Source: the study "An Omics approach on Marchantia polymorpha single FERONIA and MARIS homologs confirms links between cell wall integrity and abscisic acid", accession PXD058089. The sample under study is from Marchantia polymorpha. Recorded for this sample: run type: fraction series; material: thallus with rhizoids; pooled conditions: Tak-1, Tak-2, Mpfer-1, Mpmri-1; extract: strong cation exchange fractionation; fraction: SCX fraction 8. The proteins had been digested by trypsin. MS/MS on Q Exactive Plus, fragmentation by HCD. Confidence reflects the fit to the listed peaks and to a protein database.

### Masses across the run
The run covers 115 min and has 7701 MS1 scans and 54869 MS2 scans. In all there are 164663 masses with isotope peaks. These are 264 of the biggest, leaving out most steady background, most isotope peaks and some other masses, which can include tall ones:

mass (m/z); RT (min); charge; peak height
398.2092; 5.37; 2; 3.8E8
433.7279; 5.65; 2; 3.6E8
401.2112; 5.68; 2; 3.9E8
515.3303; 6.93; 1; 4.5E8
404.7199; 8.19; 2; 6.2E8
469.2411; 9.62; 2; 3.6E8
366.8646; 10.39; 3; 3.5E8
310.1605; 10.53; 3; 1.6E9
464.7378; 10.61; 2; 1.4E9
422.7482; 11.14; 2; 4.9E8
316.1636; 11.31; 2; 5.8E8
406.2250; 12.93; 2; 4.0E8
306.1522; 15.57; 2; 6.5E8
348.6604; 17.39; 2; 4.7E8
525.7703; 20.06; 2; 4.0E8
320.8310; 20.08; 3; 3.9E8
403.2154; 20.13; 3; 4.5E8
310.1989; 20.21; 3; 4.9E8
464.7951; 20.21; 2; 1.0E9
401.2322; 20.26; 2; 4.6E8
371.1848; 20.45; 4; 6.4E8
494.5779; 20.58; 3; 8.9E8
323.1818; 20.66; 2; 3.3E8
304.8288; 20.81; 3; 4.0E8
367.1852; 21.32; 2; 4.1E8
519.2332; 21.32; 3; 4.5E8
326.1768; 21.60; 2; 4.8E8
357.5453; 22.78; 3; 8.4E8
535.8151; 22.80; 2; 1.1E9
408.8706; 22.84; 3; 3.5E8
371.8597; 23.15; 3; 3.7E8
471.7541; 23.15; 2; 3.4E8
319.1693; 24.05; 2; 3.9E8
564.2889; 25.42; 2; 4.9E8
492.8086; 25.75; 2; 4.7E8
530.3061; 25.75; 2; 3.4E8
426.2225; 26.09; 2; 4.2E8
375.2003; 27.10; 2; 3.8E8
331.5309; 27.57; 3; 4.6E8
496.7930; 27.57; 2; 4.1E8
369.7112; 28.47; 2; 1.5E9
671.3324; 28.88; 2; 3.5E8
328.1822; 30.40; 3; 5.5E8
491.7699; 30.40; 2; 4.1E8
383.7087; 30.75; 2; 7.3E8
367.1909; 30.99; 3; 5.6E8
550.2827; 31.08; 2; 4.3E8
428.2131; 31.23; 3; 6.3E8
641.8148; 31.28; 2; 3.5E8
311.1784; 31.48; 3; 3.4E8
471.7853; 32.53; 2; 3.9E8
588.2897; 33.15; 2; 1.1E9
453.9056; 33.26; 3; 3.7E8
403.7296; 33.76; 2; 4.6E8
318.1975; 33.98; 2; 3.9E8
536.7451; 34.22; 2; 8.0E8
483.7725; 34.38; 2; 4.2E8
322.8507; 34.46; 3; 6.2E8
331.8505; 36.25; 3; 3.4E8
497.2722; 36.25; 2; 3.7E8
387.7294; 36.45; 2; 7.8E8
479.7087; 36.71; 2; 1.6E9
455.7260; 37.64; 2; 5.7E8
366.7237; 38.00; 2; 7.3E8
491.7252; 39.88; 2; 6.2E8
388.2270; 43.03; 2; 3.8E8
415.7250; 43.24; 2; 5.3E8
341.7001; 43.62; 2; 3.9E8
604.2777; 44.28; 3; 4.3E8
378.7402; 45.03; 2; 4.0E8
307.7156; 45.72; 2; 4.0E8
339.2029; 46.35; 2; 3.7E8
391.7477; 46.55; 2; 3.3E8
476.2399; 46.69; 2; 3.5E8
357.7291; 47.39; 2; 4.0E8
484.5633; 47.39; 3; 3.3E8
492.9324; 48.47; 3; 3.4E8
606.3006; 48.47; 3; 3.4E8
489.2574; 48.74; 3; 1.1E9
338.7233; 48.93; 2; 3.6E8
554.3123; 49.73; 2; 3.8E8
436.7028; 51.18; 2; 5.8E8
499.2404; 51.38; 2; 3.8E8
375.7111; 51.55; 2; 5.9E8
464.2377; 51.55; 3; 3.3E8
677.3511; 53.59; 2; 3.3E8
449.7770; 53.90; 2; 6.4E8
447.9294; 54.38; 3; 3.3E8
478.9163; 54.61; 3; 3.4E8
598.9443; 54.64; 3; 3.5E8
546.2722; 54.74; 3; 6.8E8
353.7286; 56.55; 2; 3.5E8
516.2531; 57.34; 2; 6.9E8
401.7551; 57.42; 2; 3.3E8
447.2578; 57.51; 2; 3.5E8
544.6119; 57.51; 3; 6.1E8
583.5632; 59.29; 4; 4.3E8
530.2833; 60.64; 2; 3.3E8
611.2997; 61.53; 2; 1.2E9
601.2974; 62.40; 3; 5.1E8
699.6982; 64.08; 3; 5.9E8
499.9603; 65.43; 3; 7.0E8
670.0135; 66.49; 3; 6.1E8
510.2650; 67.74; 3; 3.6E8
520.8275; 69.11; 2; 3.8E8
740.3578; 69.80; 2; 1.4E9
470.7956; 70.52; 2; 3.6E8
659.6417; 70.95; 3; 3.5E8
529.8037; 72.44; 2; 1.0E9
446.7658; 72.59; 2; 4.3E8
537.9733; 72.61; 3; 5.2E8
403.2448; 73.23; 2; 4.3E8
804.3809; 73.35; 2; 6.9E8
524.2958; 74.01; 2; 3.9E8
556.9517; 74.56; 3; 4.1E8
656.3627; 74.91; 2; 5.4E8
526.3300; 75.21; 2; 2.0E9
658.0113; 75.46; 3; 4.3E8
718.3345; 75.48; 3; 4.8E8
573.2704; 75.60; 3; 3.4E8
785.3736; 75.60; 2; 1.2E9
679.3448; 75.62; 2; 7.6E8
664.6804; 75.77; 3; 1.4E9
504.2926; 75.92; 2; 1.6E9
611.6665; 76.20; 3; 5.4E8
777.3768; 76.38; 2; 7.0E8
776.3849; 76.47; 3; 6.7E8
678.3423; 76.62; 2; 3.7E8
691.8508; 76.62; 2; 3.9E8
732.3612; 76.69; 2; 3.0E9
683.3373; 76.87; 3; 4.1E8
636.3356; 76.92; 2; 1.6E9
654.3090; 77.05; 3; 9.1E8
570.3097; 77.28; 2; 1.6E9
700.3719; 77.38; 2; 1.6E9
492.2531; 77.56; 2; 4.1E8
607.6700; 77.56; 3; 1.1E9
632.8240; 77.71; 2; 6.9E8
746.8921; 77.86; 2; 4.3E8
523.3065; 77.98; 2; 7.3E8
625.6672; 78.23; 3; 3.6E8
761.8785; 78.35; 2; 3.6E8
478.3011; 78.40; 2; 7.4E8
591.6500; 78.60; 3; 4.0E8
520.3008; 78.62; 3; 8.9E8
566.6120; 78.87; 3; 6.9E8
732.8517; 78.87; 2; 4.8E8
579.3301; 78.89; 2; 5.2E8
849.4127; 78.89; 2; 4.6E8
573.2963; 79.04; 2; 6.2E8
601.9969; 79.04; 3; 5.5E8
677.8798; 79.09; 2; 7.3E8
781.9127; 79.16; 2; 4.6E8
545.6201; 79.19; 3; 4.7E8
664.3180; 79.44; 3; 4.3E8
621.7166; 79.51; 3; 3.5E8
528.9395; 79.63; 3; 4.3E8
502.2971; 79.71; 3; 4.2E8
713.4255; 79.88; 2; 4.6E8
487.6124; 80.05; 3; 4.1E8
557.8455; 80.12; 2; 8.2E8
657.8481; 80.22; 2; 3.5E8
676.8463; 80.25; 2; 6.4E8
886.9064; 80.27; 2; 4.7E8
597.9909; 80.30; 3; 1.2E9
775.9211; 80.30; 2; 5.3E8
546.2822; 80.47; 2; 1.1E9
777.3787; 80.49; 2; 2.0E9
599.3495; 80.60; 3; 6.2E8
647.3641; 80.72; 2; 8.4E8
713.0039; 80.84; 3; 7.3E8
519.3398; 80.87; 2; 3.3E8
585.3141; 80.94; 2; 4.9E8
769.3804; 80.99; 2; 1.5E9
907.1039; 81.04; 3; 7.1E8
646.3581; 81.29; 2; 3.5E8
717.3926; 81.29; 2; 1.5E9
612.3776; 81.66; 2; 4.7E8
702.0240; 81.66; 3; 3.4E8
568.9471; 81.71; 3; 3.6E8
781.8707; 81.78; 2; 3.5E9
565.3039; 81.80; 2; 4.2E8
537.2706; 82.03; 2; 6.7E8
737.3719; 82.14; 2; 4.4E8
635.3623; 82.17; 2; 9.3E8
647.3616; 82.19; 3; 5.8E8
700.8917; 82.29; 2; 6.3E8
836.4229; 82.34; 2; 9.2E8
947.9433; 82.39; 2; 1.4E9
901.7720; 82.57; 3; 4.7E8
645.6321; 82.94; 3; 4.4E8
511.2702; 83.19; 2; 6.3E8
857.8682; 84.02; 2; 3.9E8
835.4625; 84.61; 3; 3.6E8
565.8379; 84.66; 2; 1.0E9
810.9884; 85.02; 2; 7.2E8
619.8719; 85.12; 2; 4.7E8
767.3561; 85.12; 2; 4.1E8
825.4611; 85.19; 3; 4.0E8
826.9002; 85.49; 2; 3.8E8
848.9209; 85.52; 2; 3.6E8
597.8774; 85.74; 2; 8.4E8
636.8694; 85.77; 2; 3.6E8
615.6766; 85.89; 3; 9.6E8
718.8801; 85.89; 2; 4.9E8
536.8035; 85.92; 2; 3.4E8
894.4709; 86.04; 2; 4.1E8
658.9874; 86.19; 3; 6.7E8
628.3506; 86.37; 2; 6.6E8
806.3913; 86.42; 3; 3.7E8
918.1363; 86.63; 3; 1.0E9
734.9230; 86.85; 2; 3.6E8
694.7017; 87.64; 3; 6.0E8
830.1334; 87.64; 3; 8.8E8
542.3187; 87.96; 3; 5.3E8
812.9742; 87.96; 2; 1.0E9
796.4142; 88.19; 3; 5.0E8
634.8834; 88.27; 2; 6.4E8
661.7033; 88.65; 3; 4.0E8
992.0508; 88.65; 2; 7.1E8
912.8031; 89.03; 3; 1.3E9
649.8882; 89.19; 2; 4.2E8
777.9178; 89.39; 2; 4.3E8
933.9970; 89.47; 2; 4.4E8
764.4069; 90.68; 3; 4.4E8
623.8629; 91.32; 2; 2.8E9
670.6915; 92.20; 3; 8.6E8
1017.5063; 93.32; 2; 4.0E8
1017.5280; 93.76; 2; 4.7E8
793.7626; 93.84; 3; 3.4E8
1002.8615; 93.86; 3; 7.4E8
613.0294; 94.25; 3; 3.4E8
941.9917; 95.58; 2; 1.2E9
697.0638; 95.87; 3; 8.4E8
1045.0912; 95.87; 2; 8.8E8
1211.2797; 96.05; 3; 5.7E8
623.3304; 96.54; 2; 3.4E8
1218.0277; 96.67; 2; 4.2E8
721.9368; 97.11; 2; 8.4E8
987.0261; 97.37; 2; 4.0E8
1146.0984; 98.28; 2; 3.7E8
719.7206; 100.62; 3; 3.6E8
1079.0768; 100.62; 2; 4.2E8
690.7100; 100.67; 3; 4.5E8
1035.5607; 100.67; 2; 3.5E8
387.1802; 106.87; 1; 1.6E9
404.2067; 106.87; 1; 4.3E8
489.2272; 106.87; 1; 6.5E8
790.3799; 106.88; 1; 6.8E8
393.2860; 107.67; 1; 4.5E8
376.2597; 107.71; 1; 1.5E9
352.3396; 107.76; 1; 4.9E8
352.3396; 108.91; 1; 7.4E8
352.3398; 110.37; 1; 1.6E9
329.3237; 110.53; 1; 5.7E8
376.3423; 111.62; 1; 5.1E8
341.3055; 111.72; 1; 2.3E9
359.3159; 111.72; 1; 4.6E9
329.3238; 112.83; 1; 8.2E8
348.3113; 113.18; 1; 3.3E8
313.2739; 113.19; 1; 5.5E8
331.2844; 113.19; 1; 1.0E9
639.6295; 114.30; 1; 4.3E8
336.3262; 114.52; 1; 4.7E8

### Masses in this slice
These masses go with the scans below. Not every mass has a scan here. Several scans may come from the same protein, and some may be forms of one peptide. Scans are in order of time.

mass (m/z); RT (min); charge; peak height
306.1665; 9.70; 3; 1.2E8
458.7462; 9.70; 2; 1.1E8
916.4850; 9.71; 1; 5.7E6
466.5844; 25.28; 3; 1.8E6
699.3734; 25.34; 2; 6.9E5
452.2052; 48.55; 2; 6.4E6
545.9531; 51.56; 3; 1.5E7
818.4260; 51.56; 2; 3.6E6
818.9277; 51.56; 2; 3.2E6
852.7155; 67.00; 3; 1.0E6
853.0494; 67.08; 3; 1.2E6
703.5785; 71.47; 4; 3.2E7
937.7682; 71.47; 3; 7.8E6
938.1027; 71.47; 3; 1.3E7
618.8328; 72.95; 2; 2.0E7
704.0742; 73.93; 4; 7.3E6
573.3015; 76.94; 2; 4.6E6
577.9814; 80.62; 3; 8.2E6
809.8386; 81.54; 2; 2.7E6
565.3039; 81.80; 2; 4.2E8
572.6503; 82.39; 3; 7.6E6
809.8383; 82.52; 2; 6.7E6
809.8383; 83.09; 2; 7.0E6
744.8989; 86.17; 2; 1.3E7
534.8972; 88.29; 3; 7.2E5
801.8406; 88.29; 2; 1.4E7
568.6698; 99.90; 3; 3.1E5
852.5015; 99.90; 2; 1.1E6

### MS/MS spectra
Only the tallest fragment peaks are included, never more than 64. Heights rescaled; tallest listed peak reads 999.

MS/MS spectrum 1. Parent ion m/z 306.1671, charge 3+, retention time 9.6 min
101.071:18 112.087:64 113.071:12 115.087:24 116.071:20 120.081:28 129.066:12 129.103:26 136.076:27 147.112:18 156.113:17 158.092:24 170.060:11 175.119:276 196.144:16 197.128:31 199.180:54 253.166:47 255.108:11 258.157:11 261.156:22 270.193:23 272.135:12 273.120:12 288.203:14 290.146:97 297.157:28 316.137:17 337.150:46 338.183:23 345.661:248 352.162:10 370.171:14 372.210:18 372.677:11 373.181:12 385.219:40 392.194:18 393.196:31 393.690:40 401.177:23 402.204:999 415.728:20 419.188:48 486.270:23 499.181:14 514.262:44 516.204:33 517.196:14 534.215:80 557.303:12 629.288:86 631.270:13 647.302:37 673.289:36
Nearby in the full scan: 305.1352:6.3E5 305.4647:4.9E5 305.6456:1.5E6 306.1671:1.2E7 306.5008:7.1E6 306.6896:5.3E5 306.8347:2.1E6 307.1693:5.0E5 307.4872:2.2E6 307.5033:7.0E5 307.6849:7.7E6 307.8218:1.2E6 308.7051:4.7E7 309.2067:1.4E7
Peak annotations: 175.12 (y1 +R), 290.15 (y2 +D), 419.19 (y3 +E), 534.22 (y4 +D), 345.66 (y5++ +R), 402.20 (y6++ +I), 158.09 (y1-NH3), 272.14 (y2-H2O), 273.12 (y2-NH3), 401.18 (y3-H2O), 516.20 (y4-H2O), 673.29 (y5-NH3), 337.15 (y5-NH3++), 393.20 (y6-H2O++), 393.69 (y6-NH3++), 199.18 (a2), 270.19 (internal IR), 385.22 (internal IRD), 514.26 (internal IRDE), 112.09 (imm R-NH3)
Ranking: {"LIRDEDR": "secure, 99%"}

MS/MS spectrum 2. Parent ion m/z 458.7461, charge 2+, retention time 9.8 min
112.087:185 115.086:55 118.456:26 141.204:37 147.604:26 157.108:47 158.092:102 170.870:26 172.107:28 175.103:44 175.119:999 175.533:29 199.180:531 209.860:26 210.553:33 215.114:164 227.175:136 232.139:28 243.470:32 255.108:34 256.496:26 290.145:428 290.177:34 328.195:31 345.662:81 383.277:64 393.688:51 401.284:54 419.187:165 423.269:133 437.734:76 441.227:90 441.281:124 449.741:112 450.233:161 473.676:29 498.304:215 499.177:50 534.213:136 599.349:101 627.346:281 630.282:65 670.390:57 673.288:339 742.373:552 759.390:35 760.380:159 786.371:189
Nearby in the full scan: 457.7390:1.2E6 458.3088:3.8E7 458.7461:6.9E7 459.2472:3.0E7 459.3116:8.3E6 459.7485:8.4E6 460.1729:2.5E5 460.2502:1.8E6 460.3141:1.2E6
The same neutral mass as scan 1, at another charge and at about the same time. The peaks in common include scan 1's y1, y2, y3, y4 and y5++.
Peak annotations: 175.12 (y1 +R), 290.15 (y2 +D), 419.19 (y3 +E), 534.21 (y4 +D), 345.66 (y5++ +R), 227.18 (b2 +LI), 383.28 (b3 +R), 498.30 (b4 +D), 627.35 (b5 +E), 742.37 (b6 +D), 157.11 (y1-H2O), 158.09 (y1-NH3), 673.29 (y5-NH3), 786.37 (y6-NH3), 393.69 (y6-NH3++), 199.18 (a2), 599.35 (a5), 449.74 (parent-H2O++), 450.23 (parent-NH3++), 112.09 (imm R-NH3)
Ranking: {"LIRDEDR": "secure, 99%"}

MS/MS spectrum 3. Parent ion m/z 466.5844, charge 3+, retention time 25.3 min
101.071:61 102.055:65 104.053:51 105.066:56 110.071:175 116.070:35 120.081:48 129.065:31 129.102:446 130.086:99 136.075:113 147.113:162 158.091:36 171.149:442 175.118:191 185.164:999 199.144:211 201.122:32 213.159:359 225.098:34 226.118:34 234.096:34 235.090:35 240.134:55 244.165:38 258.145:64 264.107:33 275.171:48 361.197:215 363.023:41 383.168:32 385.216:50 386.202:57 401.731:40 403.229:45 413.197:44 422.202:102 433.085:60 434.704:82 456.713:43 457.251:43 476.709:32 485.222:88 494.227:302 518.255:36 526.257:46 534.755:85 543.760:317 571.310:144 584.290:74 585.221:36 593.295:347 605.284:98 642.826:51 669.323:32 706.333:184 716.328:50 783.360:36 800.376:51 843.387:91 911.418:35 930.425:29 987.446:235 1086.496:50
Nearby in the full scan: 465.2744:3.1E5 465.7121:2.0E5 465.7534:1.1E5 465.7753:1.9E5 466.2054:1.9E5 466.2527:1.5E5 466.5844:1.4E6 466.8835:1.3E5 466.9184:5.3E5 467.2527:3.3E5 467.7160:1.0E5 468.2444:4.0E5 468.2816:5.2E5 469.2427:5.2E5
Peak annotations: 147.11 (y1 +K), 275.17 (y2 +Q), 403.23 (y3 +Q), 518.26 (y4 +D), 605.28 (y5 +S), 706.33 (y6 +T), 843.39 (y7 +H), 422.20 (y7++), 930.43 (y8 +S), 987.45 (y9 +G), 494.23 (y9++), 543.76 (y10++ +V), 593.30 (y11++ +V), 642.83 (y12++ +V), 213.16 (b2 +LV), 129.10 (y1-H2O), 130.09 (y1-NH3), 258.15 (y2-NH3), 385.22 (y3-H2O), 386.20 (y3-NH3), 413.20 (y7-H2O++), 456.71 (y8-H2O++), 485.22 (y9-H2O++), 534.76 (y10-H2O++), 584.29 (y11-H2O++), 185.16 (a2), 171.15 (internal VV-CO), 199.14 (internal VV), 225.10 (internal SH), 383.17 (internal GSHT), 101.07 (imm Q), 110.07 (imm H)
Ranking: {"LVVVGSHTSDQQK": "secure, 99%"}

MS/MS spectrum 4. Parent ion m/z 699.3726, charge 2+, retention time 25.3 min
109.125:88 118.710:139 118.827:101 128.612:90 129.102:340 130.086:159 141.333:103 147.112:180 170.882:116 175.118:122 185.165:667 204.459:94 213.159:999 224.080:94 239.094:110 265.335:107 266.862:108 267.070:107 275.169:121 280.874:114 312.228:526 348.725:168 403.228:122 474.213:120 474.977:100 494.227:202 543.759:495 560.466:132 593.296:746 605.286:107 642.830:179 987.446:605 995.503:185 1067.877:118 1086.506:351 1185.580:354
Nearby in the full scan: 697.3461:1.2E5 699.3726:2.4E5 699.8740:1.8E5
Same neutral mass as scan 3, in a different charge state and at about the same time. Shared peaks include scan 3's y2, y3, y5, y9, y9++, y10++, y11++ and y12++.
Peak annotations: 147.11 (y1 +K), 275.17 (y2 +Q), 403.23 (y3 +Q), 605.29 (y5 +SD), 987.45 (y9), 494.23 (y9++), 1086.51 (y10 +V), 543.76 (y10++), 1185.58 (y11 +V), 593.30 (y11++), 642.83 (y12++ +V), 213.16 (b2 +LV), 312.23 (b3 +V), 995.50 (b10), 129.10 (y1-H2O), 130.09 (y1-NH3), 185.17 (a2)
Ranking: {"LVVVGSHTSDQQK": "secure, 99%"}

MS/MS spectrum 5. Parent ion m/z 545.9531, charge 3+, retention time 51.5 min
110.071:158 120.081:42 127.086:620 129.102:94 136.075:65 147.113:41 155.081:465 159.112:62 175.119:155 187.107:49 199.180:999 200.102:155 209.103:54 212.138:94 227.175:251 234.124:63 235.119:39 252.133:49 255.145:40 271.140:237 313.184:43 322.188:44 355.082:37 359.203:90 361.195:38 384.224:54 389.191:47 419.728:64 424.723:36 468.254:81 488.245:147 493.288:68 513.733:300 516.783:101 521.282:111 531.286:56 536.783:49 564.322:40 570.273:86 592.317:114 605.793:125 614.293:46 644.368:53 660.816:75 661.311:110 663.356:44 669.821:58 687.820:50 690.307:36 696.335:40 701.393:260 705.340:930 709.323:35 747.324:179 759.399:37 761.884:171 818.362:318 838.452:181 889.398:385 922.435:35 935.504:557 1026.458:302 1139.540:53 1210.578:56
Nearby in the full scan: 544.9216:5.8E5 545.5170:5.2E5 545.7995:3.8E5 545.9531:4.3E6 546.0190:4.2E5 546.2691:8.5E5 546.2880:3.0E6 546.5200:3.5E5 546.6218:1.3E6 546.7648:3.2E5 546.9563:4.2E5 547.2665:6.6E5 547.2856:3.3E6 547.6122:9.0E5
Peak annotations: 175.12 (y1 +R), 359.20 (y3 +SP), 488.25 (y4 +E), 690.31 (y6 +SD), 747.32 (y7 +G), 818.36 (y8 +A), 889.40 (y9 +A), 1026.46 (y10 +H), 513.73 (y10++), 1139.54 (y11 +L), 570.27 (y11++), 1210.58 (y12 +A), 605.79 (y12++), 669.82 (y13++ +Q), 705.34 (y14++ +A), 761.88 (y15++ +I), 227.18 (b2 +LI), 255.15 (y2-NH3), 660.82 (y13-H2O++), 661.31 (y13-NH3++), 696.34 (y14-H2O++), 199.18 (a2), 200.10 (internal AQ), 209.10 (internal HA), 271.14 (internal AQA), 313.18 (internal IAQ), 322.19 (internal ALH), 384.22 (internal IAQA), 110.07 (imm H)
Ranking: {"LIAQALHAAGSDESPR": "secure, 99%"}

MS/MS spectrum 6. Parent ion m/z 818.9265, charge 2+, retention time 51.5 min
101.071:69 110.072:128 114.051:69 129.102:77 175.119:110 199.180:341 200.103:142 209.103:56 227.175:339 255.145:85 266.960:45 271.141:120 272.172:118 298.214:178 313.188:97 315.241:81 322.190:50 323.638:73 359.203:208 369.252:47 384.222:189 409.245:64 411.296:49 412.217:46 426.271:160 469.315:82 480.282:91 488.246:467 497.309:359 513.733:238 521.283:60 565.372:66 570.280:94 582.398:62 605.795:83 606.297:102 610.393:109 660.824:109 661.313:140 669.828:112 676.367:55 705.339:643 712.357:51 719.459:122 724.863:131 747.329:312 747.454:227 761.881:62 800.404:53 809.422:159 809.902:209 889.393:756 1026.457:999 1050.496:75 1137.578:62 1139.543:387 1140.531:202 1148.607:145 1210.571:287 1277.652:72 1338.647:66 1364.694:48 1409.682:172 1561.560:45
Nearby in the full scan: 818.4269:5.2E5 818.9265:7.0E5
Peak annotations: 175.12 (y1 +R), 272.17 (y2 +P), 359.20 (y3 +S), 488.25 (y4 +E), 747.33 (y7 +GSD), 889.39 (y9 +AA), 1026.46 (y10 +H), 513.73 (y10++), 1139.54 (y11 +L), 570.28 (y11++), 1210.57 (y12 +A), 605.80 (y12++), 1338.65 (y13 +Q), 669.83 (y13++), 1409.68 (y14 +A), 705.34 (y14++), 761.88 (y15++ +I), 227.18 (b2 +LI), 298.21 (b3 +A), 426.27 (b4 +Q), 497.31 (b5 +A), 610.39 (b6 +L), 747.45 (b7 +H), 1148.61 (b12), 1277.65 (b13 +E), 1364.69 (b14 +S), 255.15 (y2-NH3), 660.82 (y13-H2O++), 661.31 (y13-NH3++), 409.25 (b4-NH3), 480.28 (b5-NH3), 199.18 (a2), 469.32 (a5), 582.40 (a6), 719.46 (a7), 809.42 (parent-H2O++), 809.90 (parent-NH3++), 200.10 (internal AQ), 209.10 (internal HA), 271.14 (internal AQA), 313.19 (internal IAQ), 322.19 (internal ALH), 384.22 (internal IAQA), 101.07 (imm Q), 110.07 (imm H), 606.30 (y12++ M+1)
Ranking: {"LIAQALHAAGSDESPR via the M+1 peak": "secure, 99%"}

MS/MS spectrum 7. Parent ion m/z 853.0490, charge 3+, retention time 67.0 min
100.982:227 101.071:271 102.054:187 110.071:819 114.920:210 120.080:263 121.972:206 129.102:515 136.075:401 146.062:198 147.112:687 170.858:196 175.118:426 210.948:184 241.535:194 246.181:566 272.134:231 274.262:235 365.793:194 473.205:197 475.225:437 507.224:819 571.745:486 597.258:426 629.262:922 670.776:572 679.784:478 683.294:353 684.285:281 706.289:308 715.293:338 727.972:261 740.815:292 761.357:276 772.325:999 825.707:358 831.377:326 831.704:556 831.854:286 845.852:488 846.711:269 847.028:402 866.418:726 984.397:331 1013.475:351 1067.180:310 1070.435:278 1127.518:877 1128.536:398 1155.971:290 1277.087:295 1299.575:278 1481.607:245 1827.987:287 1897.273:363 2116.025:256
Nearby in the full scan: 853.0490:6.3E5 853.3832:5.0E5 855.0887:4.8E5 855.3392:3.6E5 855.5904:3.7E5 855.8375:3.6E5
Peak annotations: 147.11 (y1 +K), 246.18 (y2 +V), 866.42 (y7), 1013.48 (y8 +F), 1127.52 (y9 +N), 272.13 (b2 +RD), 761.36 (b7), 507.22 (b9++ +HD), 571.75 (b10++ +E), 629.26 (b11++ +D), 679.78 (b12++ +T), 715.29 (b13++ +A), 772.33 (b14++ +N), 845.85 (b15++ +F), 1155.97 (b20++), 129.10 (y1-H2O), 670.78 (b12-H2O++), 706.29 (b13-H2O++), 831.38 (parent-CH4SO+++), 846.71 (parent-H2O+++), 847.03 (parent-NH3+++), 102.05 (imm E), 110.07 (imm H), 120.08 (imm F)
Ranking: {"RDGLM[+15.9949]ATHDEDTANFFENTEVK via the M+1 peak": "secure, 99%"}

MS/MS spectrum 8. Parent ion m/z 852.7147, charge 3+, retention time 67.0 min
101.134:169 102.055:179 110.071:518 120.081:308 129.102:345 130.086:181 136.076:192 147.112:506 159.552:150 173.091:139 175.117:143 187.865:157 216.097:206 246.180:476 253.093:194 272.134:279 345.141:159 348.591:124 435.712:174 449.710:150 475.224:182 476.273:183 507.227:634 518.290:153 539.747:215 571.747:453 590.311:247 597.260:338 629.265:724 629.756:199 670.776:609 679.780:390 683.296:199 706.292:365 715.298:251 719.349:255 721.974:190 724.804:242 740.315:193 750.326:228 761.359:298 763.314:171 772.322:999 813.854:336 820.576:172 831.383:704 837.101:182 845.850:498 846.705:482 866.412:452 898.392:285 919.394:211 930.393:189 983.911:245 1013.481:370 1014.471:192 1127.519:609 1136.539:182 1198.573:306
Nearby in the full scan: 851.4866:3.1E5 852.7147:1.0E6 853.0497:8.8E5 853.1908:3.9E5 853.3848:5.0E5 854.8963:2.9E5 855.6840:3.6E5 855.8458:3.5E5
Peak annotations: 147.11 (y1 +K), 246.18 (y2 +V), 476.27 (y4 +TE), 590.31 (y5 +N), 719.35 (y6 +E), 866.41 (y7 +F), 1013.48 (y8 +F), 1127.52 (y9 +N), 1198.57 (y10 +A), 898.39 (y15++), 272.13 (b2 +RD), 761.36 (b7), 449.71 (b8++ +H), 507.23 (b9++ +D), 571.75 (b10++ +E), 629.27 (b11++ +D), 679.78 (b12++ +T), 715.30 (b13++ +A), 772.32 (b14++ +N), 845.85 (b15++ +F), 919.39 (b16++ +F), 983.91 (b17++ +E), 129.10 (y1-H2O), 130.09 (y1-NH3), 670.78 (b12-H2O++), 706.29 (b13-H2O++), 763.31 (b14-H2O++), 831.38 (parent-CH4SO+++), 846.71 (parent-H2O+++), 173.09 (internal AT), 216.10 (internal NT), 253.09 (internal HD), 345.14 (internal ENT), 102.06 (imm E), 110.07 (imm H), 120.08 (imm F)
Ranking: {"RDGLM[+15.9949]ATHDEDTANFFENTEVK": "secure, 99%"}

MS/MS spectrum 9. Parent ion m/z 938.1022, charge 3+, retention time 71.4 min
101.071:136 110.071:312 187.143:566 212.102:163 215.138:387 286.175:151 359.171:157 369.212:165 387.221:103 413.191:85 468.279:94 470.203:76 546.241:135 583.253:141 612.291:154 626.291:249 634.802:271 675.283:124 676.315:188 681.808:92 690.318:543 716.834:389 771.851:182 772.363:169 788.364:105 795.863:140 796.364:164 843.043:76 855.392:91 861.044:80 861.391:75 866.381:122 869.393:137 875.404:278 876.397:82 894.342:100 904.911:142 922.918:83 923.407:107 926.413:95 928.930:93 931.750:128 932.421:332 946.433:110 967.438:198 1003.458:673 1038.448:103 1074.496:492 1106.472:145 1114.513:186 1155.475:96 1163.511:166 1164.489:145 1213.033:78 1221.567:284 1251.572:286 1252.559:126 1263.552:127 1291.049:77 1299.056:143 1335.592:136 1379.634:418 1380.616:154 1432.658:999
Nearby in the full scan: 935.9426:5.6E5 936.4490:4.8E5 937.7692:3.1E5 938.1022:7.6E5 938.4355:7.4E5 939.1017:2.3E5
Peak annotations: 546.24 (y5), 675.28 (y6 +E), 788.36 (y7 +I), 875.40 (y8 +S), 946.43 (y9 +A), 1003.46 (y10 +G), 1074.50 (y11 +A), 1221.57 (y12 +F), 1335.59 (y13 +N), 1432.66 (y14 +P), 716.83 (y14++), 922.92 (y17++ +FHQ), 1106.47 (y20++ +HDD), 1163.51 (y21++ +N), 1213.03 (y22++ +V), 1263.55 (y23++ +T), 1299.06 (y24++ +A), 866.38 (y24+++), 215.14 (b2 +TL), 286.18 (b3 +A), 387.22 (b4 +T), 967.44 (b9), 1114.51 (b10 +F), 1251.57 (b11 +H), 626.29 (b11++), 1379.63 (b12 +Q), 690.32 (b12++), 795.86 (b14++ +PN), 869.39 (b15++ +F), 904.91 (b16++ +A), 771.85 (y15-H2O++), 772.36 (y15-NH3++), 369.21 (b4-H2O), 468.28 (b5-H2O), 681.81 (b12-NH3++), 187.14 (a2), 931.75 (parent-H2O+++), 212.10 (internal PN), 359.17 (internal PNF), 413.19 (internal FHQ), 101.07 (imm Q), 110.07 (imm H), 796.36 (b14++ M+1)
Ranking: {"TLATVNHDDFHQPNFAGASIEC[+57.0215]GGPR via the M+1 peak": "secure, 99%"}

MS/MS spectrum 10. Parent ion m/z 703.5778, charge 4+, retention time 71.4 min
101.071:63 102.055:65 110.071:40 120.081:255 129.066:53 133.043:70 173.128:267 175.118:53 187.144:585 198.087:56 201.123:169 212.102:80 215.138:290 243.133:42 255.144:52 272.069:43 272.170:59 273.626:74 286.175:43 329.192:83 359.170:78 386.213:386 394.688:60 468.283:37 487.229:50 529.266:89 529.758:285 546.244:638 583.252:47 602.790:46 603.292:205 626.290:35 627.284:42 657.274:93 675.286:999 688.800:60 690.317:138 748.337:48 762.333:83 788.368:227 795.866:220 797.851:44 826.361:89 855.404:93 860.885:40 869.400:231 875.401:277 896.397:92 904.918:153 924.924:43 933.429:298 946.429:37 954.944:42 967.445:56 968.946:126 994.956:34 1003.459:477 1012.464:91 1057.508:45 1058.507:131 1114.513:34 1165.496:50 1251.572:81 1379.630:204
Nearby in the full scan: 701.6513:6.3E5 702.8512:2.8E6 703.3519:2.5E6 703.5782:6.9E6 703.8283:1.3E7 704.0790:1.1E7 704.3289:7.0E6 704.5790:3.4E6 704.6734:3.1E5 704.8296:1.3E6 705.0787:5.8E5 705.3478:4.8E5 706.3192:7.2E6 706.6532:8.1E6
Peak annotations: 175.12 (y1 +R), 272.17 (y2 +P), 329.19 (y3 +G), 386.21 (y4 +G), 546.24 (y5 +C[+57.0215]), 273.63 (y5++), 675.29 (y6 +E), 788.37 (y7 +I), 394.69 (y7++), 875.40 (y8 +S), 946.43 (y9 +A), 1003.46 (y10 +G), 215.14 (b2 +TL), 286.18 (b3 +A), 967.45 (b9), 1114.51 (b10 +F), 1251.57 (b11 +H), 626.29 (b11++), 1379.63 (b12 +Q), 690.32 (b12++), 795.87 (b14++ +PN), 869.40 (b15++ +F), 904.92 (b16++ +A), 933.43 (b17++ +G), 968.95 (b18++ +A), 1012.46 (b19++ +S), 255.14 (y2-NH3), 657.27 (y6-H2O), 468.28 (b5-H2O), 860.89 (b15-NH3++), 896.40 (b16-NH3++), 924.92 (b17-NH3++), 187.14 (a2), 129.07 (internal AG), 173.13 (internal TV-CO), 201.12 (internal TV), 212.10 (internal PN), 243.13 (internal IE), 359.17 (internal PNF), 487.23 (internal QPNF), 101.07 (imm Q), 102.06 (imm E), 110.07 (imm H), 120.08 (imm F), 133.04 (imm C(cam))
Ranking: {"TLATVNHDDFHQPNFAGASIEC[+57.0215]GGPR": "secure, 99%"}

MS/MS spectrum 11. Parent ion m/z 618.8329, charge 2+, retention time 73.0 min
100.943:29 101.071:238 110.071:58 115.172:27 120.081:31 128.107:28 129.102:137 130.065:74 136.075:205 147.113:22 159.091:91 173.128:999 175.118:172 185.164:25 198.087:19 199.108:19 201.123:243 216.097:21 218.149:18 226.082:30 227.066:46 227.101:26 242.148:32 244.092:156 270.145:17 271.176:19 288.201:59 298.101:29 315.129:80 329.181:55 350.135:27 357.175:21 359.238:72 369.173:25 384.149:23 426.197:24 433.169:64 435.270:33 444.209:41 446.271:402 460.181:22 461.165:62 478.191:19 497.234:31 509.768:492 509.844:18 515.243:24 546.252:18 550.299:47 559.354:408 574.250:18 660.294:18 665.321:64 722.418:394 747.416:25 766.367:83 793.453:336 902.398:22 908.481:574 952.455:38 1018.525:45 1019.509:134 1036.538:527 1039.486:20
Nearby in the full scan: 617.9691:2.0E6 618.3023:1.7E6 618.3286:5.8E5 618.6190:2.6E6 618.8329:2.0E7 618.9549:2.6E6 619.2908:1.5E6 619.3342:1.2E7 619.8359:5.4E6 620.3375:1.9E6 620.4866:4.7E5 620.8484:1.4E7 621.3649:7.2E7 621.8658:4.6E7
Peak annotations: 175.12 (y1 +R), 288.20 (y2 +I), 359.24 (y3 +A), 446.27 (y4 +S), 559.35 (y5 +I), 722.42 (y6 +Y), 793.45 (y7 +A), 908.48 (y8 +D), 1036.54 (y9 +Q), 201.12 (b2 +SI), 329.18 (b3 +Q), 444.21 (b4 +D), 515.24 (b5 +A), 271.18 (y2-NH3), 1018.53 (y9-H2O), 1019.51 (y9-NH3), 509.77 (y9-H2O++), 426.20 (b4-H2O), 497.23 (b5-H2O), 660.29 (b6-H2O), 173.13 (a2), 216.10 (internal QD-CO), 242.15 (internal IQ), 244.09 (internal QD), 315.13 (internal QDA), 350.14 (internal DAY), 357.18 (internal IQD), 478.19 (internal QDAY), 101.07 (imm Q), 136.08 (imm Y)
Ranking: {"SIQDAYISAIR": "secure, 99%"}
Apparently also in the isolation window: KVPEC[+57.0215]NSSWTDDFIR (3+), giving 435.27 (y3), 550.30 (y4), 665.32 (y5), 766.37 (y6), 902.40 (b8), 952.46 (y7), 1039.49 (y8)

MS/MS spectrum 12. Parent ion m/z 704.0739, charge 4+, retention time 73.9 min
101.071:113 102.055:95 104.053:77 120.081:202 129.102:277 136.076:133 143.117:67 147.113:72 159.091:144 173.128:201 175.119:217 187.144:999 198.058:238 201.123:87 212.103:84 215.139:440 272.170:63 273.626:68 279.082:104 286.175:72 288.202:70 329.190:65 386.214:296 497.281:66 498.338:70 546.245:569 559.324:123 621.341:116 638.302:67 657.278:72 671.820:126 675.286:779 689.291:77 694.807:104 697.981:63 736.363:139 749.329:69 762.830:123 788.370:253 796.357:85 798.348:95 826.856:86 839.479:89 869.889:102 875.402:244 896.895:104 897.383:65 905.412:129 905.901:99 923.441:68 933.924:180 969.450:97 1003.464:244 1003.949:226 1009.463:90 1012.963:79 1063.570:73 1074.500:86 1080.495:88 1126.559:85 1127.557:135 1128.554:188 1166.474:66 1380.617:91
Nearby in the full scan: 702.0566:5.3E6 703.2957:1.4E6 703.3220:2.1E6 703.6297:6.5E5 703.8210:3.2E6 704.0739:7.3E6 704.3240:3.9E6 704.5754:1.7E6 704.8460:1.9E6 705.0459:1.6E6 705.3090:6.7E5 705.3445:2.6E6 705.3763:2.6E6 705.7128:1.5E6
Peak annotations: 175.12 (y1 +R), 272.17 (y2 +P), 329.19 (y3 +G), 386.21 (y4 +G), 546.25 (y5 +C[+57.0215]), 273.63 (y5++), 675.29 (y6 +E), 788.37 (y7 +I), 875.40 (y8 +S), 1003.46 (y10 +GA), 1074.50 (y11 +A), 215.14 (b2 +TL), 286.18 (b3 +A), 1380.62 (b12), 796.36 (b14++ +PN), 869.89 (b15++ +F), 905.41 (b16++ +A), 933.92 (b17++ +G), 969.45 (b18++ +A), 1012.96 (b19++ +S), 657.28 (y6-H2O), 896.90 (b16-NH3++), 1003.95 (b19-H2O++), 187.14 (a2), 173.13 (internal TV-CO), 201.12 (internal TV), 212.10 (internal PN), 101.07 (imm Q), 102.06 (imm E), 120.08 (imm F)
Ranking: {"TLATVN[+0.9840]HDDFHQPNFAGASIEC[+57.0215]GGPR via the M+1 peak": "favoured, 65%", "TLATVNHDDFHQ[+0.9840]PNFAGASIEC[+57.0215]GGPR via the M+1 peak": "outside chance, 15%", "TLATVNHDDFHQPN[+0.9840]FAGASIEC[+57.0215]GGPR via the M+1 peak": "outside chance, 5%"}

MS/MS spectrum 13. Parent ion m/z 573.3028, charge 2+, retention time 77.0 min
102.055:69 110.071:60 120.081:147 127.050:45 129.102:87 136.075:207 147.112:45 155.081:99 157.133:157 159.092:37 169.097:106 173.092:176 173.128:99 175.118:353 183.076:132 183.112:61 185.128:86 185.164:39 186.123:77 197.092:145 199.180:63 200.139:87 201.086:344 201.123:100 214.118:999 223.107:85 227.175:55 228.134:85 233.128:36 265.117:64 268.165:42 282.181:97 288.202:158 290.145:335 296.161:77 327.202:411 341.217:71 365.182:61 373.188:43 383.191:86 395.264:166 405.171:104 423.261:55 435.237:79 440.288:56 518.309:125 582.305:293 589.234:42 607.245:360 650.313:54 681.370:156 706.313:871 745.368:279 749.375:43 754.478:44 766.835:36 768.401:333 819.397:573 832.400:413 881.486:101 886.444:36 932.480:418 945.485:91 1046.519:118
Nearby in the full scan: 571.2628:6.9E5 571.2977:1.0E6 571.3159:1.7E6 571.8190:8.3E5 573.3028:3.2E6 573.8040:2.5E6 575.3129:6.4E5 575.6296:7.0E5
Peak annotations: 175.12 (y1 +R), 290.15 (y2 +D), 405.17 (y3 +D), 607.25 (y4 +W[+15.9949]), 706.31 (y5 +V), 819.40 (y6 +L), 932.48 (y7 +L), 1046.52 (y8 +N), 214.12 (b2 +VN), 327.20 (b3 +L), 440.29 (b4 +L), 589.23 (y4-H2O), 197.09 (b2-NH3), 423.26 (b4-NH3), 186.12 (a2), 199.18 (internal LL-CO), 200.14 (internal NL-CO), 227.18 (internal LL), 228.13 (internal NL), 341.22 (internal NLL), 159.09 (imm W)
Ranking: {"VNLLVW[+15.9949]DDR": "favoured, 75%", "VNILVW[+15.9949]DDR": "outside chance, 10%"}
The I/L forms fit the peaks equally well.

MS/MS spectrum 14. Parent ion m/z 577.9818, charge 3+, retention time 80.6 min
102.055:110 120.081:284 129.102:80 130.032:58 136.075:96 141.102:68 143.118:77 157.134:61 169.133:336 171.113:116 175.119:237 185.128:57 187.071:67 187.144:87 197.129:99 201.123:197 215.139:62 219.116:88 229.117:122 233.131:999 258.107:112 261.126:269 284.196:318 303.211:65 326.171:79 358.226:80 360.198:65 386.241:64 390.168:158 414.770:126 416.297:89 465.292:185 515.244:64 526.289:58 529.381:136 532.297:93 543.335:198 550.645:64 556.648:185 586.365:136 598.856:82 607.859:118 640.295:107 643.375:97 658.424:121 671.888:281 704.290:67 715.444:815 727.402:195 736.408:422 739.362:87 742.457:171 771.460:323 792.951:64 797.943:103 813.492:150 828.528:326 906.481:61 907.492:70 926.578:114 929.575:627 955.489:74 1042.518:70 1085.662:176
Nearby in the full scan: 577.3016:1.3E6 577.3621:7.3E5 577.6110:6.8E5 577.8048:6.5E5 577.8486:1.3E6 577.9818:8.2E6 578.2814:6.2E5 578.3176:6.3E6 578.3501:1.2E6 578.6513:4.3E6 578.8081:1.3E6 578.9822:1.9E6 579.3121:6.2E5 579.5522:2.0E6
Peak annotations: 175.12 (y1 +R), 303.21 (y2 +K), 416.30 (y3 +L), 529.38 (y4 +L), 658.42 (y5 +E), 715.44 (y6 +G), 358.23 (y6++), 828.53 (y7 +L), 414.77 (y7++), 929.58 (y8 +T), 465.29 (y8++), 1085.66 (y10 +GV), 543.34 (y10++), 607.86 (y11++ +E), 643.38 (y12++ +A), 671.89 (y13++ +G), 736.41 (y14++ +E), 792.95 (y15++ +I), 261.13 (b2 +M[+15.9949]I), 390.17 (b3 +E), 704.29 (b7), 598.86 (y11-H2O++), 727.40 (y14-H2O++), 197.13 (b2-CH4SO), 326.17 (b3-CH4SO), 640.30 (b7-CH4SO), 739.36 (b8-CH4SO), 233.13 (a2), 556.65 (parent-CH4SO+++), 143.12 (internal LG-CO), 171.11 (internal LG), 187.07 (internal EG), 187.14 (internal TL-CO), 201.12 (internal VT), 215.14 (internal TL), 258.11 (internal EGA), 102.06 (imm E)
Ranking: {"M[+15.9949]IEGAEGVTLGELLKR": "secure, 99%"}

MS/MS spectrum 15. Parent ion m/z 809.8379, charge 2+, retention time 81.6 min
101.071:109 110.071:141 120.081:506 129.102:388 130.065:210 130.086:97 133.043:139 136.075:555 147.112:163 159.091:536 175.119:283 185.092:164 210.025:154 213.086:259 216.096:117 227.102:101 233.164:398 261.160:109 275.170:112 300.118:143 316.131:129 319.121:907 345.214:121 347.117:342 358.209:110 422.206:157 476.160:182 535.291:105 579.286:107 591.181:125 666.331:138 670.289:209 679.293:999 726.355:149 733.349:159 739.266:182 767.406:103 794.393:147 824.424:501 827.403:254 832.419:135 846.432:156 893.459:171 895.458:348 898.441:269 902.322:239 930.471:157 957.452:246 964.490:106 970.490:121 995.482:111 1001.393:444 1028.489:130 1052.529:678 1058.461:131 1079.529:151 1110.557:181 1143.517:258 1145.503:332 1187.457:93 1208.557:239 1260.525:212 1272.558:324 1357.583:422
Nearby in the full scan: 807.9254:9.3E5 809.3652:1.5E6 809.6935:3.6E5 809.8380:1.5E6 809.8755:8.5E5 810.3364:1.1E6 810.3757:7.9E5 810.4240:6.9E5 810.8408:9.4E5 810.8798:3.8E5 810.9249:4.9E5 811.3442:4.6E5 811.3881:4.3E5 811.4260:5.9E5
Peak annotations: 147.11 (y1 +K), 275.17 (y3 +GA), 422.21 (y4 +M[+15.9949]), 535.29 (y5 +I), 666.33 (y6 +M), 794.39 (y7 +Q), 957.45 (y8 +Y), 1028.49 (y9 +A), 1143.52 (y10 +D), 1272.56 (y11 +E), 347.12 (b2 +C[+57.0215]W), 476.16 (b3 +E), 591.18 (b4 +D), 129.10 (y1-H2O), 130.09 (y1-NH3), 358.21 (y4-CH4SO), 893.46 (y8-CH4SO), 964.49 (y9-CH4SO), 1208.56 (y11-CH4SO), 133.04 (a1), 319.12 (a2), 101.07 (imm Q), 136.08 (imm Y), 159.09 (imm W)
Ranking: {"C[+57.0215]WEDAYQMIM[+15.9949]GAK": "secure, 99%"}
Apparently also in the isolation window: LFPDSC[+57.0215]ATFEQFR (2+), giving 175.12 (y1), 261.16 (b2), 579.29 (y4), 726.36 (y5), 827.40 (y6), 898.44 (y7), 1145.50 (y9), 1260.53 (y10), 1357.58 (y11)

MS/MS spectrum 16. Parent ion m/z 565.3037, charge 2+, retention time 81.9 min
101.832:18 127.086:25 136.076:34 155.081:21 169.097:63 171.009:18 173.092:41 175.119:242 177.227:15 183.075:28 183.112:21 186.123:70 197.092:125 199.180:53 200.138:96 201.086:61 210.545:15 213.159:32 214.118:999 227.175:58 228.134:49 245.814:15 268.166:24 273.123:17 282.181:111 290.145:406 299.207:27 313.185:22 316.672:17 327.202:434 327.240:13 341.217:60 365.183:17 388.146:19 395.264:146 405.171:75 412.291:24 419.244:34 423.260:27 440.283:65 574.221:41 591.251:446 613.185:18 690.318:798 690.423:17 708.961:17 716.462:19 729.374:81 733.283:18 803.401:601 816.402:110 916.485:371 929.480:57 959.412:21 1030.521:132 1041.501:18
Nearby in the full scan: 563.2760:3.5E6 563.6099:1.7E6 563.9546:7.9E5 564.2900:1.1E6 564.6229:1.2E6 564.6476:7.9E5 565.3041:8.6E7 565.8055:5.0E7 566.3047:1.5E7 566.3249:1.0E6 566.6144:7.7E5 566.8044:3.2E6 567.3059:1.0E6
Peak annotations: 175.12 (y1 +R), 290.15 (y2 +D), 405.17 (y3 +D), 591.25 (y4 +W), 690.32 (y5 +V), 803.40 (y6 +L), 916.49 (y7 +L), 1030.52 (y8 +N), 214.12 (b2 +VN), 327.20 (b3 +L), 440.28 (b4 +L), 388.15 (y3-NH3), 574.22 (y4-NH3), 197.09 (b2-NH3), 423.26 (b4-NH3), 186.12 (a2), 299.21 (a3), 412.29 (a4), 199.18 (internal LL-CO), 200.14 (internal NL-CO), 213.16 (internal LV), 227.18 (internal LL), 228.13 (internal NL), 341.22 (internal NLL)
Ranking: {"VNLLVWDDR": "favoured, 65%", "VNILVWDDR": "outside chance, 30%"}
The I/L forms fit the peaks equally well.

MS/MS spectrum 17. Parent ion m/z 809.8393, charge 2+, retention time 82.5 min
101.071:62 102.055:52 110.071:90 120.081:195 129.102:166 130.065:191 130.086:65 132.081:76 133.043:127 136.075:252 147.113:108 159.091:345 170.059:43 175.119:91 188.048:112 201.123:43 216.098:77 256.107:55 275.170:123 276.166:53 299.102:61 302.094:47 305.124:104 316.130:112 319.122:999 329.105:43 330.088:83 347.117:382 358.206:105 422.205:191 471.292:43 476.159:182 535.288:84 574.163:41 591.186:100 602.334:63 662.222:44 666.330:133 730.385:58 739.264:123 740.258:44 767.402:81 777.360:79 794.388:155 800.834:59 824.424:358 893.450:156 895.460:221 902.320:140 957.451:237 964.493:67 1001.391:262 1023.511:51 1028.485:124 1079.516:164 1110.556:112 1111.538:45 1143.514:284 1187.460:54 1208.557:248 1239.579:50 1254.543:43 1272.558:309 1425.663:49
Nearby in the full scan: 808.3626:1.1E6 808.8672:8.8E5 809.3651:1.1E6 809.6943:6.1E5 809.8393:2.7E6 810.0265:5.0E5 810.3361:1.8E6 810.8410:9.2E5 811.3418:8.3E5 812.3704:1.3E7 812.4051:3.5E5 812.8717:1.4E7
Same precursor as scan 15. Shared peaks include scan 15's y4, y5, y6, y7, y8, y9, y10 and y11.
Peak annotations: 147.11 (y1 +K), 275.17 (y3 +GA), 422.21 (y4 +M[+15.9949]), 535.29 (y5 +I), 666.33 (y6 +M), 794.39 (y7 +Q), 957.45 (y8 +Y), 1028.49 (y9 +A), 1143.51 (y10 +D), 1272.56 (y11 +E), 347.12 (b2 +C[+57.0215]W), 476.16 (b3 +E), 591.19 (b4 +D), 662.22 (b5 +A), 129.10 (y1-H2O), 130.09 (y1-NH3), 201.12 (y2-NH3), 358.21 (y4-CH4SO), 471.29 (y5-CH4SO), 602.33 (y6-CH4SO), 730.39 (y7-CH4SO), 777.36 (y7-NH3), 893.45 (y8-CH4SO), 964.49 (y9-CH4SO), 1079.52 (y10-CH4SO), 1208.56 (y11-CH4SO), 1254.54 (y11-H2O), 329.11 (b2-H2O), 133.04 (a1), 319.12 (a2), 800.83 (parent-H2O++), 316.13 (internal WE), 101.07 (imm Q), 102.06 (imm E), 136.08 (imm Y), 159.09 (imm W)
Ranking: {"C[+57.0215]WEDAYQMIM[+15.9949]GAK": "secure, 99%"}

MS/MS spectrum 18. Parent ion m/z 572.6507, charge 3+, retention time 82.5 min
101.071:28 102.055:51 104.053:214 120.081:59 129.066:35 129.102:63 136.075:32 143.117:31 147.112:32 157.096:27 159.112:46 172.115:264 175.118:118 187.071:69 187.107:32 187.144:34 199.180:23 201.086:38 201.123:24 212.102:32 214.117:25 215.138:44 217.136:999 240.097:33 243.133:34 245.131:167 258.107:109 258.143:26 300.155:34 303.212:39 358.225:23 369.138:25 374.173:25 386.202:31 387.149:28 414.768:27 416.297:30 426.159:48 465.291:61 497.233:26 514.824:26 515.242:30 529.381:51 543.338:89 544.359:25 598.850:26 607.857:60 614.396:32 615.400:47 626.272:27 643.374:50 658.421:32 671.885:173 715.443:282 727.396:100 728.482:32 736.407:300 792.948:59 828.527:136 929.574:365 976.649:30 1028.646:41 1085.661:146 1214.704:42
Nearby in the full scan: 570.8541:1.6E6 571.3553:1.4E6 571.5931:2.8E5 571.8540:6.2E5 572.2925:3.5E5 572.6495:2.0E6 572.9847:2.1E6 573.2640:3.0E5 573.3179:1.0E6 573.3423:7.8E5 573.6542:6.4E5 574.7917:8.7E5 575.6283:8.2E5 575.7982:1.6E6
Compared with scan 14, the neutral mass is about 15.99 Da lighter. The peaks in common include that scan's y8++, y10, y10++, y11++, y12++, y13++, y14++ and y15++. Moved by the same mass: scan 14's b2 to 245.13, b3 to 374.17.
Peak annotations: 175.12 (y1 +R), 303.21 (y2 +K), 416.30 (y3 +L), 529.38 (y4 +L), 658.42 (y5 +E), 715.44 (y6 +G), 358.23 (y6++), 828.53 (y7 +L), 414.77 (y7++), 929.57 (y8 +T), 465.29 (y8++), 1028.65 (y9 +V), 514.82 (y9++), 1085.66 (y10 +G), 543.34 (y10++), 1214.70 (y11 +E), 607.86 (y11++), 643.37 (y12++ +A), 671.89 (y13++ +G), 736.41 (y14++ +E), 792.95 (y15++ +I), 245.13 (b2 +MI), 374.17 (b3 +E), 598.85 (y11-H2O++), 727.40 (y14-H2O++), 217.14 (a2), 101.07 (internal GA-CO), 129.07 (internal GA), 129.10 (internal GV-CO), 157.10 (internal GV), 187.07 (internal EG), 187.14 (internal TL-CO), 201.09 (internal AE), 201.12 (internal VT), 215.14 (internal TL), 240.10 (internal EGA-H2O), 243.13 (internal IE), 258.11 (internal EGA), 258.14 (internal GVT), 300.16 (internal IEG), 387.15 (internal EGAE), 102.06 (imm E), 104.05 (imm M)
Ranking: {"MIEGAEGVTLGELLKR": "secure, 99%"}

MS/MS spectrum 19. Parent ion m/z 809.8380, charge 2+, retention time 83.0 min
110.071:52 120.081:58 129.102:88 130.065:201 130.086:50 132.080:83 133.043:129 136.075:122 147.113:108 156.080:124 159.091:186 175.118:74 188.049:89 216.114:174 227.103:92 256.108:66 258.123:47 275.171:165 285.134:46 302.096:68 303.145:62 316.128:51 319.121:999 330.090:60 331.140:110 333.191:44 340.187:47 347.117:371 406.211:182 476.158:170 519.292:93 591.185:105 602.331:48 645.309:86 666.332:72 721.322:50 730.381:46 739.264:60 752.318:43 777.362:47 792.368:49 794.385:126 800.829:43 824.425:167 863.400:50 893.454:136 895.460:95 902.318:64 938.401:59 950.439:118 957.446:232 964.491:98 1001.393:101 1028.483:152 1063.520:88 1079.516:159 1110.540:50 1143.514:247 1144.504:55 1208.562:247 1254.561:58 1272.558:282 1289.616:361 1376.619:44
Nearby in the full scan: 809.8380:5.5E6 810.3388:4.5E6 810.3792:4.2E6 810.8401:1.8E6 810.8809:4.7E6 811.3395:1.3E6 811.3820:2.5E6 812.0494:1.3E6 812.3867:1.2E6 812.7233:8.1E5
Same precursor as scan 15. A modification may sit on another residue here, which would move the fragments between the two sites. Recurring here: scan 15's y1, y3, y6, y7, y8, y9, y10 and y11.
Peak annotations: 147.11 (y1 +K), 275.17 (y3 +GA), 406.21 (y4 +M), 519.29 (y5 +I), 666.33 (y6 +M[+15.9949]), 794.39 (y7 +Q), 957.45 (y8 +Y), 1028.48 (y9 +A), 1143.51 (y10 +D), 1272.56 (y11 +E), 347.12 (b2 +C[+57.0215]W), 476.16 (b3 +E), 591.19 (b4 +D), 129.10 (y1-H2O), 130.09 (y1-NH3), 602.33 (y6-CH4SO), 777.36 (y7-NH3), 893.45 (y8-CH4SO), 964.49 (y9-CH4SO), 1079.52 (y10-CH4SO), 1208.56 (y11-CH4SO), 133.04 (a1), 319.12 (a2), 800.83 (parent-H2O++), 316.13 (internal WE), 136.08 (imm Y), 159.09 (imm W)
Ranking: {"C[+57.0215]WEDAYQM[+15.9949]IMGAK": "secure, 99%"}

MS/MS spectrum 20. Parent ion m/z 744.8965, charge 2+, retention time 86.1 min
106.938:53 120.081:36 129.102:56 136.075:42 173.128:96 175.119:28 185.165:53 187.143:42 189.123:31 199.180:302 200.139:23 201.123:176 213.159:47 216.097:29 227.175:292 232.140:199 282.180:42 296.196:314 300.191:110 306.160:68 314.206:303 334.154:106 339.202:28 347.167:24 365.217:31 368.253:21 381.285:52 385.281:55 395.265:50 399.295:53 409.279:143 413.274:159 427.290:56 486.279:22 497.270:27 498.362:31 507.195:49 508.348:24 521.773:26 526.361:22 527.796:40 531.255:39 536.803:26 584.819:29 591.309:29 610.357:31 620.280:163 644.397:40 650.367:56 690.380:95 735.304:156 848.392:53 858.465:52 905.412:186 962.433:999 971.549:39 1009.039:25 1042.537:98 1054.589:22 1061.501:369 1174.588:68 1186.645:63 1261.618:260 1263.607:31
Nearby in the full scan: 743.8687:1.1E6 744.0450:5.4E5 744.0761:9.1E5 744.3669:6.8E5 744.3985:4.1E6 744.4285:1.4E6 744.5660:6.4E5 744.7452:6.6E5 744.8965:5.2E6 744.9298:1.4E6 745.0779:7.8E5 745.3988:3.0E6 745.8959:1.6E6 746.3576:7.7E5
Peak annotations: 175.12 (y1 +R), 232.14 (y2 +G), 347.17 (y3 +D), 507.20 (y4 +C[+57.0215]), 620.28 (y5 +L), 735.30 (y6 +D), 848.39 (y7 +I), 905.41 (y8 +G), 962.43 (y9 +G), 1061.50 (y10 +V), 531.26 (y10++), 1174.59 (y11 +L), 1261.62 (y12 +S), 227.18 (b2 +IL), 314.21 (b3 +S), 427.29 (b4 +L), 526.36 (b5 +V), 296.20 (b3-H2O), 409.28 (b4-H2O), 508.35 (b5-H2O), 199.18 (a2), 399.30 (a4), 498.36 (a5), 173.13 (internal LS-CO), 185.17 (internal LV-CO), 201.12 (internal LS), 213.16 (internal LV), 282.18 (internal SLV-H2O), 300.19 (internal SLV), 413.27 (internal LSLV)
Ranking: {"ILSLVGGIDLC[+57.0215]DGR via the M+1 peak": "secure, 99%"}

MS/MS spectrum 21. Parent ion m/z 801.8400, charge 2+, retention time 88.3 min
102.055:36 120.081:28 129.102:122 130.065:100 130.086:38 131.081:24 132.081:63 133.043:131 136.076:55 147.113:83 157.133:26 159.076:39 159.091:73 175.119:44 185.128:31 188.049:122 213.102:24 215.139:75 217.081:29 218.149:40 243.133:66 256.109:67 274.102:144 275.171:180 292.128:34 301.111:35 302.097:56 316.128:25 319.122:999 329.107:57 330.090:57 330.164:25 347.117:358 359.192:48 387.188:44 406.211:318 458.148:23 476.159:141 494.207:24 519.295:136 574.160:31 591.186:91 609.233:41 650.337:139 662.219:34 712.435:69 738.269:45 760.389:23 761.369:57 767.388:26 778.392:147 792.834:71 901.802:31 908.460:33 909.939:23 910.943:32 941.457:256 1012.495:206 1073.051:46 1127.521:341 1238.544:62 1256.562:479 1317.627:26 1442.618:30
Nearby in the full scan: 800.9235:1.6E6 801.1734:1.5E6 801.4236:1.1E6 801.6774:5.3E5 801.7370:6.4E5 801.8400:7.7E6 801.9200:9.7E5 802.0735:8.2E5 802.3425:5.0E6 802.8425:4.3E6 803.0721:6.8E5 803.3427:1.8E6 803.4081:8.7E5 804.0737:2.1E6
Against scan 15, the neutral mass is about 16.00 Da lighter. The peaks in common include that scan's b2, b3, b4, y1 and y3. Moved by the same mass: that scan's y4 to 406.21, y5 to 519.30, y6 to 650.34, y7 to 778.39, y8 to 941.46.
Peak annotations: 147.11 (y1 +K), 218.15 (y2 +A), 275.17 (y3 +G), 406.21 (y4 +M), 519.30 (y5 +I), 650.34 (y6 +M), 778.39 (y7 +Q), 941.46 (y8 +Y), 1012.50 (y9 +A), 1127.52 (y10 +D), 1256.56 (y11 +E), 347.12 (b2 +C[+57.0215]W), 476.16 (b3 +E), 591.19 (b4 +D), 662.22 (b5 +A), 129.10 (y1-H2O), 130.09 (y1-NH3), 761.37 (y7-NH3), 1238.54 (y11-H2O), 329.11 (b2-H2O), 458.15 (b3-H2O), 133.04 (a1), 319.12 (a2), 792.83 (parent-H2O++), 292.13 (internal YQ), 316.13 (internal WE), 494.21 (internal AYQM), 102.06 (imm E), 136.08 (imm Y), 159.09 (imm W)
Ranking: {"C[+57.0215]WEDAYQMIMGAK": "secure, 99%"}

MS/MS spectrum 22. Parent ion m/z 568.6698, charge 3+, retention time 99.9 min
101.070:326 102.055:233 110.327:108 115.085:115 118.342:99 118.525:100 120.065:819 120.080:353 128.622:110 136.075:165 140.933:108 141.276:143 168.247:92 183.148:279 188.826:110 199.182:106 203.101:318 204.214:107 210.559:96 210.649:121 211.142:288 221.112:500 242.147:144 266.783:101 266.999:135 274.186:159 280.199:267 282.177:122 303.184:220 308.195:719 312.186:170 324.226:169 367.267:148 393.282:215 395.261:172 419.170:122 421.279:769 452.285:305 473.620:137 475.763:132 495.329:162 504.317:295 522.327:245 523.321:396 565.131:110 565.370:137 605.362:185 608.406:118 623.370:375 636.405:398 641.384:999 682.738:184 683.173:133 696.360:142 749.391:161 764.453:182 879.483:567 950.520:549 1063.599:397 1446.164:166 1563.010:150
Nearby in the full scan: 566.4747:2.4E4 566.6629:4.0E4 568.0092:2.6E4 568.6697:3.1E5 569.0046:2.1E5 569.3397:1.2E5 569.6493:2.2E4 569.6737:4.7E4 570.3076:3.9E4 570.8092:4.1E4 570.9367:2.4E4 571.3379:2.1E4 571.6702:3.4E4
Peak annotations: 120.07 (y1 +T), 221.11 (y2 +T), 641.38 (y6), 282.18 (b3 +API), 395.26 (b4 +L), 452.29 (b5 +G), 523.32 (b6 +A), 636.41 (b7 +L), 764.45 (b8 +Q), 879.48 (b9 +D), 950.52 (b10 +A), 1063.60 (b11 +L), 102.06 (y1-H2O), 203.10 (y2-H2O), 623.37 (y6-H2O), 367.27 (a4), 608.41 (a7), 183.15 (internal PI-CO), 211.14 (internal PI), 242.15 (internal LQ), 308.20 (internal LPP), 324.23 (internal PIL), 421.28 (internal LPPI), 522.33 (internal PPILT), 565.37 (internal PILGAL), 101.07 (imm Q)
Ranking: {"APILGALQDALPPILTT": "secure, 99%"}

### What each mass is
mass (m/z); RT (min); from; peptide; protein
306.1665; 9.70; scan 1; LIRDEDR; Phospholipase D (A0AAF6AZG3)
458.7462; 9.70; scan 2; LIRDEDR; Phospholipase D (A0AAF6AZG3)
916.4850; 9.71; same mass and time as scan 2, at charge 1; LIRDEDR; Phospholipase D (A0AAF6AZG3)
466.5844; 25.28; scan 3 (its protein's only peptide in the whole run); LVVVGSHTSDQQK; AAA+ ATPase domain-containing protein (A0A176VKZ2) (rests on one peptide)
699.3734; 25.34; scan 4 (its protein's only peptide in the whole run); LVVVGSHTSDQQK; AAA+ ATPase domain-containing protein (A0A176VKZ2) (rests on one peptide)
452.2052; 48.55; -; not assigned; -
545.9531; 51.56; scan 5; LIAQALHAAGSDESPR; Phospholipase D (A0AAF6AZG3)
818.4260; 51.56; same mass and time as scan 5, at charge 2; LIAQALHAAGSDESPR; Phospholipase D (A0AAF6AZG3)
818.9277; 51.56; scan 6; LIAQALHAAGSDESPR via the M+1 peak; Phospholipase D (A0AAF6AZG3)
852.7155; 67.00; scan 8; RDGLM[+15.9949]ATHDEDTANFFENTEVK; Phospholipase D (A0AAF6AZG3)
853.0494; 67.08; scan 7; RDGLM[+15.9949]ATHDEDTANFFENTEVK via the M+1 peak; Phospholipase D (A0AAF6AZG3)
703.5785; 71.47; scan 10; TLATVNHDDFHQPNFAGASIEC[+57.0215]GGPR; Phospholipase D (A0AAF6AZG3)
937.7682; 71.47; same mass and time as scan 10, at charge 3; TLATVNHDDFHQPNFAGASIEC[+57.0215]GGPR; Phospholipase D (A0AAF6AZG3)
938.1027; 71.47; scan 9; TLATVNHDDFHQPNFAGASIEC[+57.0215]GGPR via the M+1 peak; Phospholipase D (A0AAF6AZG3)
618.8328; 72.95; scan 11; SIQDAYISAIR; Phospholipase D (A0AAF6AZG3)
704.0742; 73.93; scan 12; TLATVN[+0.9840]HDDFHQPNFAGASIEC[+57.0215]GGPR via the M+1 peak (uncertain); Phospholipase D (A0AAF6AZG3)
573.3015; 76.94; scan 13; VNLLVW[+15.9949]DDR (I or L uncertain); Phospholipase D (A0AAF6AZG3)
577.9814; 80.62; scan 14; M[+15.9949]IEGAEGVTLGELLKR; Phospholipase D (A0AAF6AZG3)
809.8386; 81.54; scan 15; C[+57.0215]WEDAYQMIM[+15.9949]GAK; Phospholipase D (A0AAF6AZG3)
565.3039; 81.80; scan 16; VNLLVWDDR (I or L uncertain); Phospholipase D (A0AAF6AZG3)
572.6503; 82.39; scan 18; MIEGAEGVTLGELLKR; Phospholipase D (A0AAF6AZG3)
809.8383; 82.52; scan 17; C[+57.0215]WEDAYQMIM[+15.9949]GAK; Phospholipase D (A0AAF6AZG3)
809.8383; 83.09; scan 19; C[+57.0215]WEDAYQM[+15.9949]IMGAK; Phospholipase D (A0AAF6AZG3)
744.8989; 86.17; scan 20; ILSLVGGIDLC[+57.0215]DGR via the M+1 peak; Phospholipase D (A0AAF6AZG3)
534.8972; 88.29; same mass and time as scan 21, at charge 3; C[+57.0215]WEDAYQMIMGAK; Phospholipase D (A0AAF6AZG3)
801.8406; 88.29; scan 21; C[+57.0215]WEDAYQMIMGAK; Phospholipase D (A0AAF6AZG3)
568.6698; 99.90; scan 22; APILGALQDALPPILTT; Phospholipase D (A0AAF6AZG3)
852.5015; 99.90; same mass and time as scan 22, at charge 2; APILGALQDALPPILTT; Phospholipase D (A0AAF6AZG3)

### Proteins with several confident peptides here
- Scans 1, 2, 5, 6, 7, 8, 9, 10, 11, 12, 13, 14, 15, 16, 17, 18, 19, 20, 21 and 22: 10 peptides of Phospholipase D (Mp_3g10710, A0AAF6AZG3). These scans cover residues 215-227, 243-265, 273-281, 289-310, 358-371, 382-407, 507-517, 603-618 and 796-812 of its 812 residues.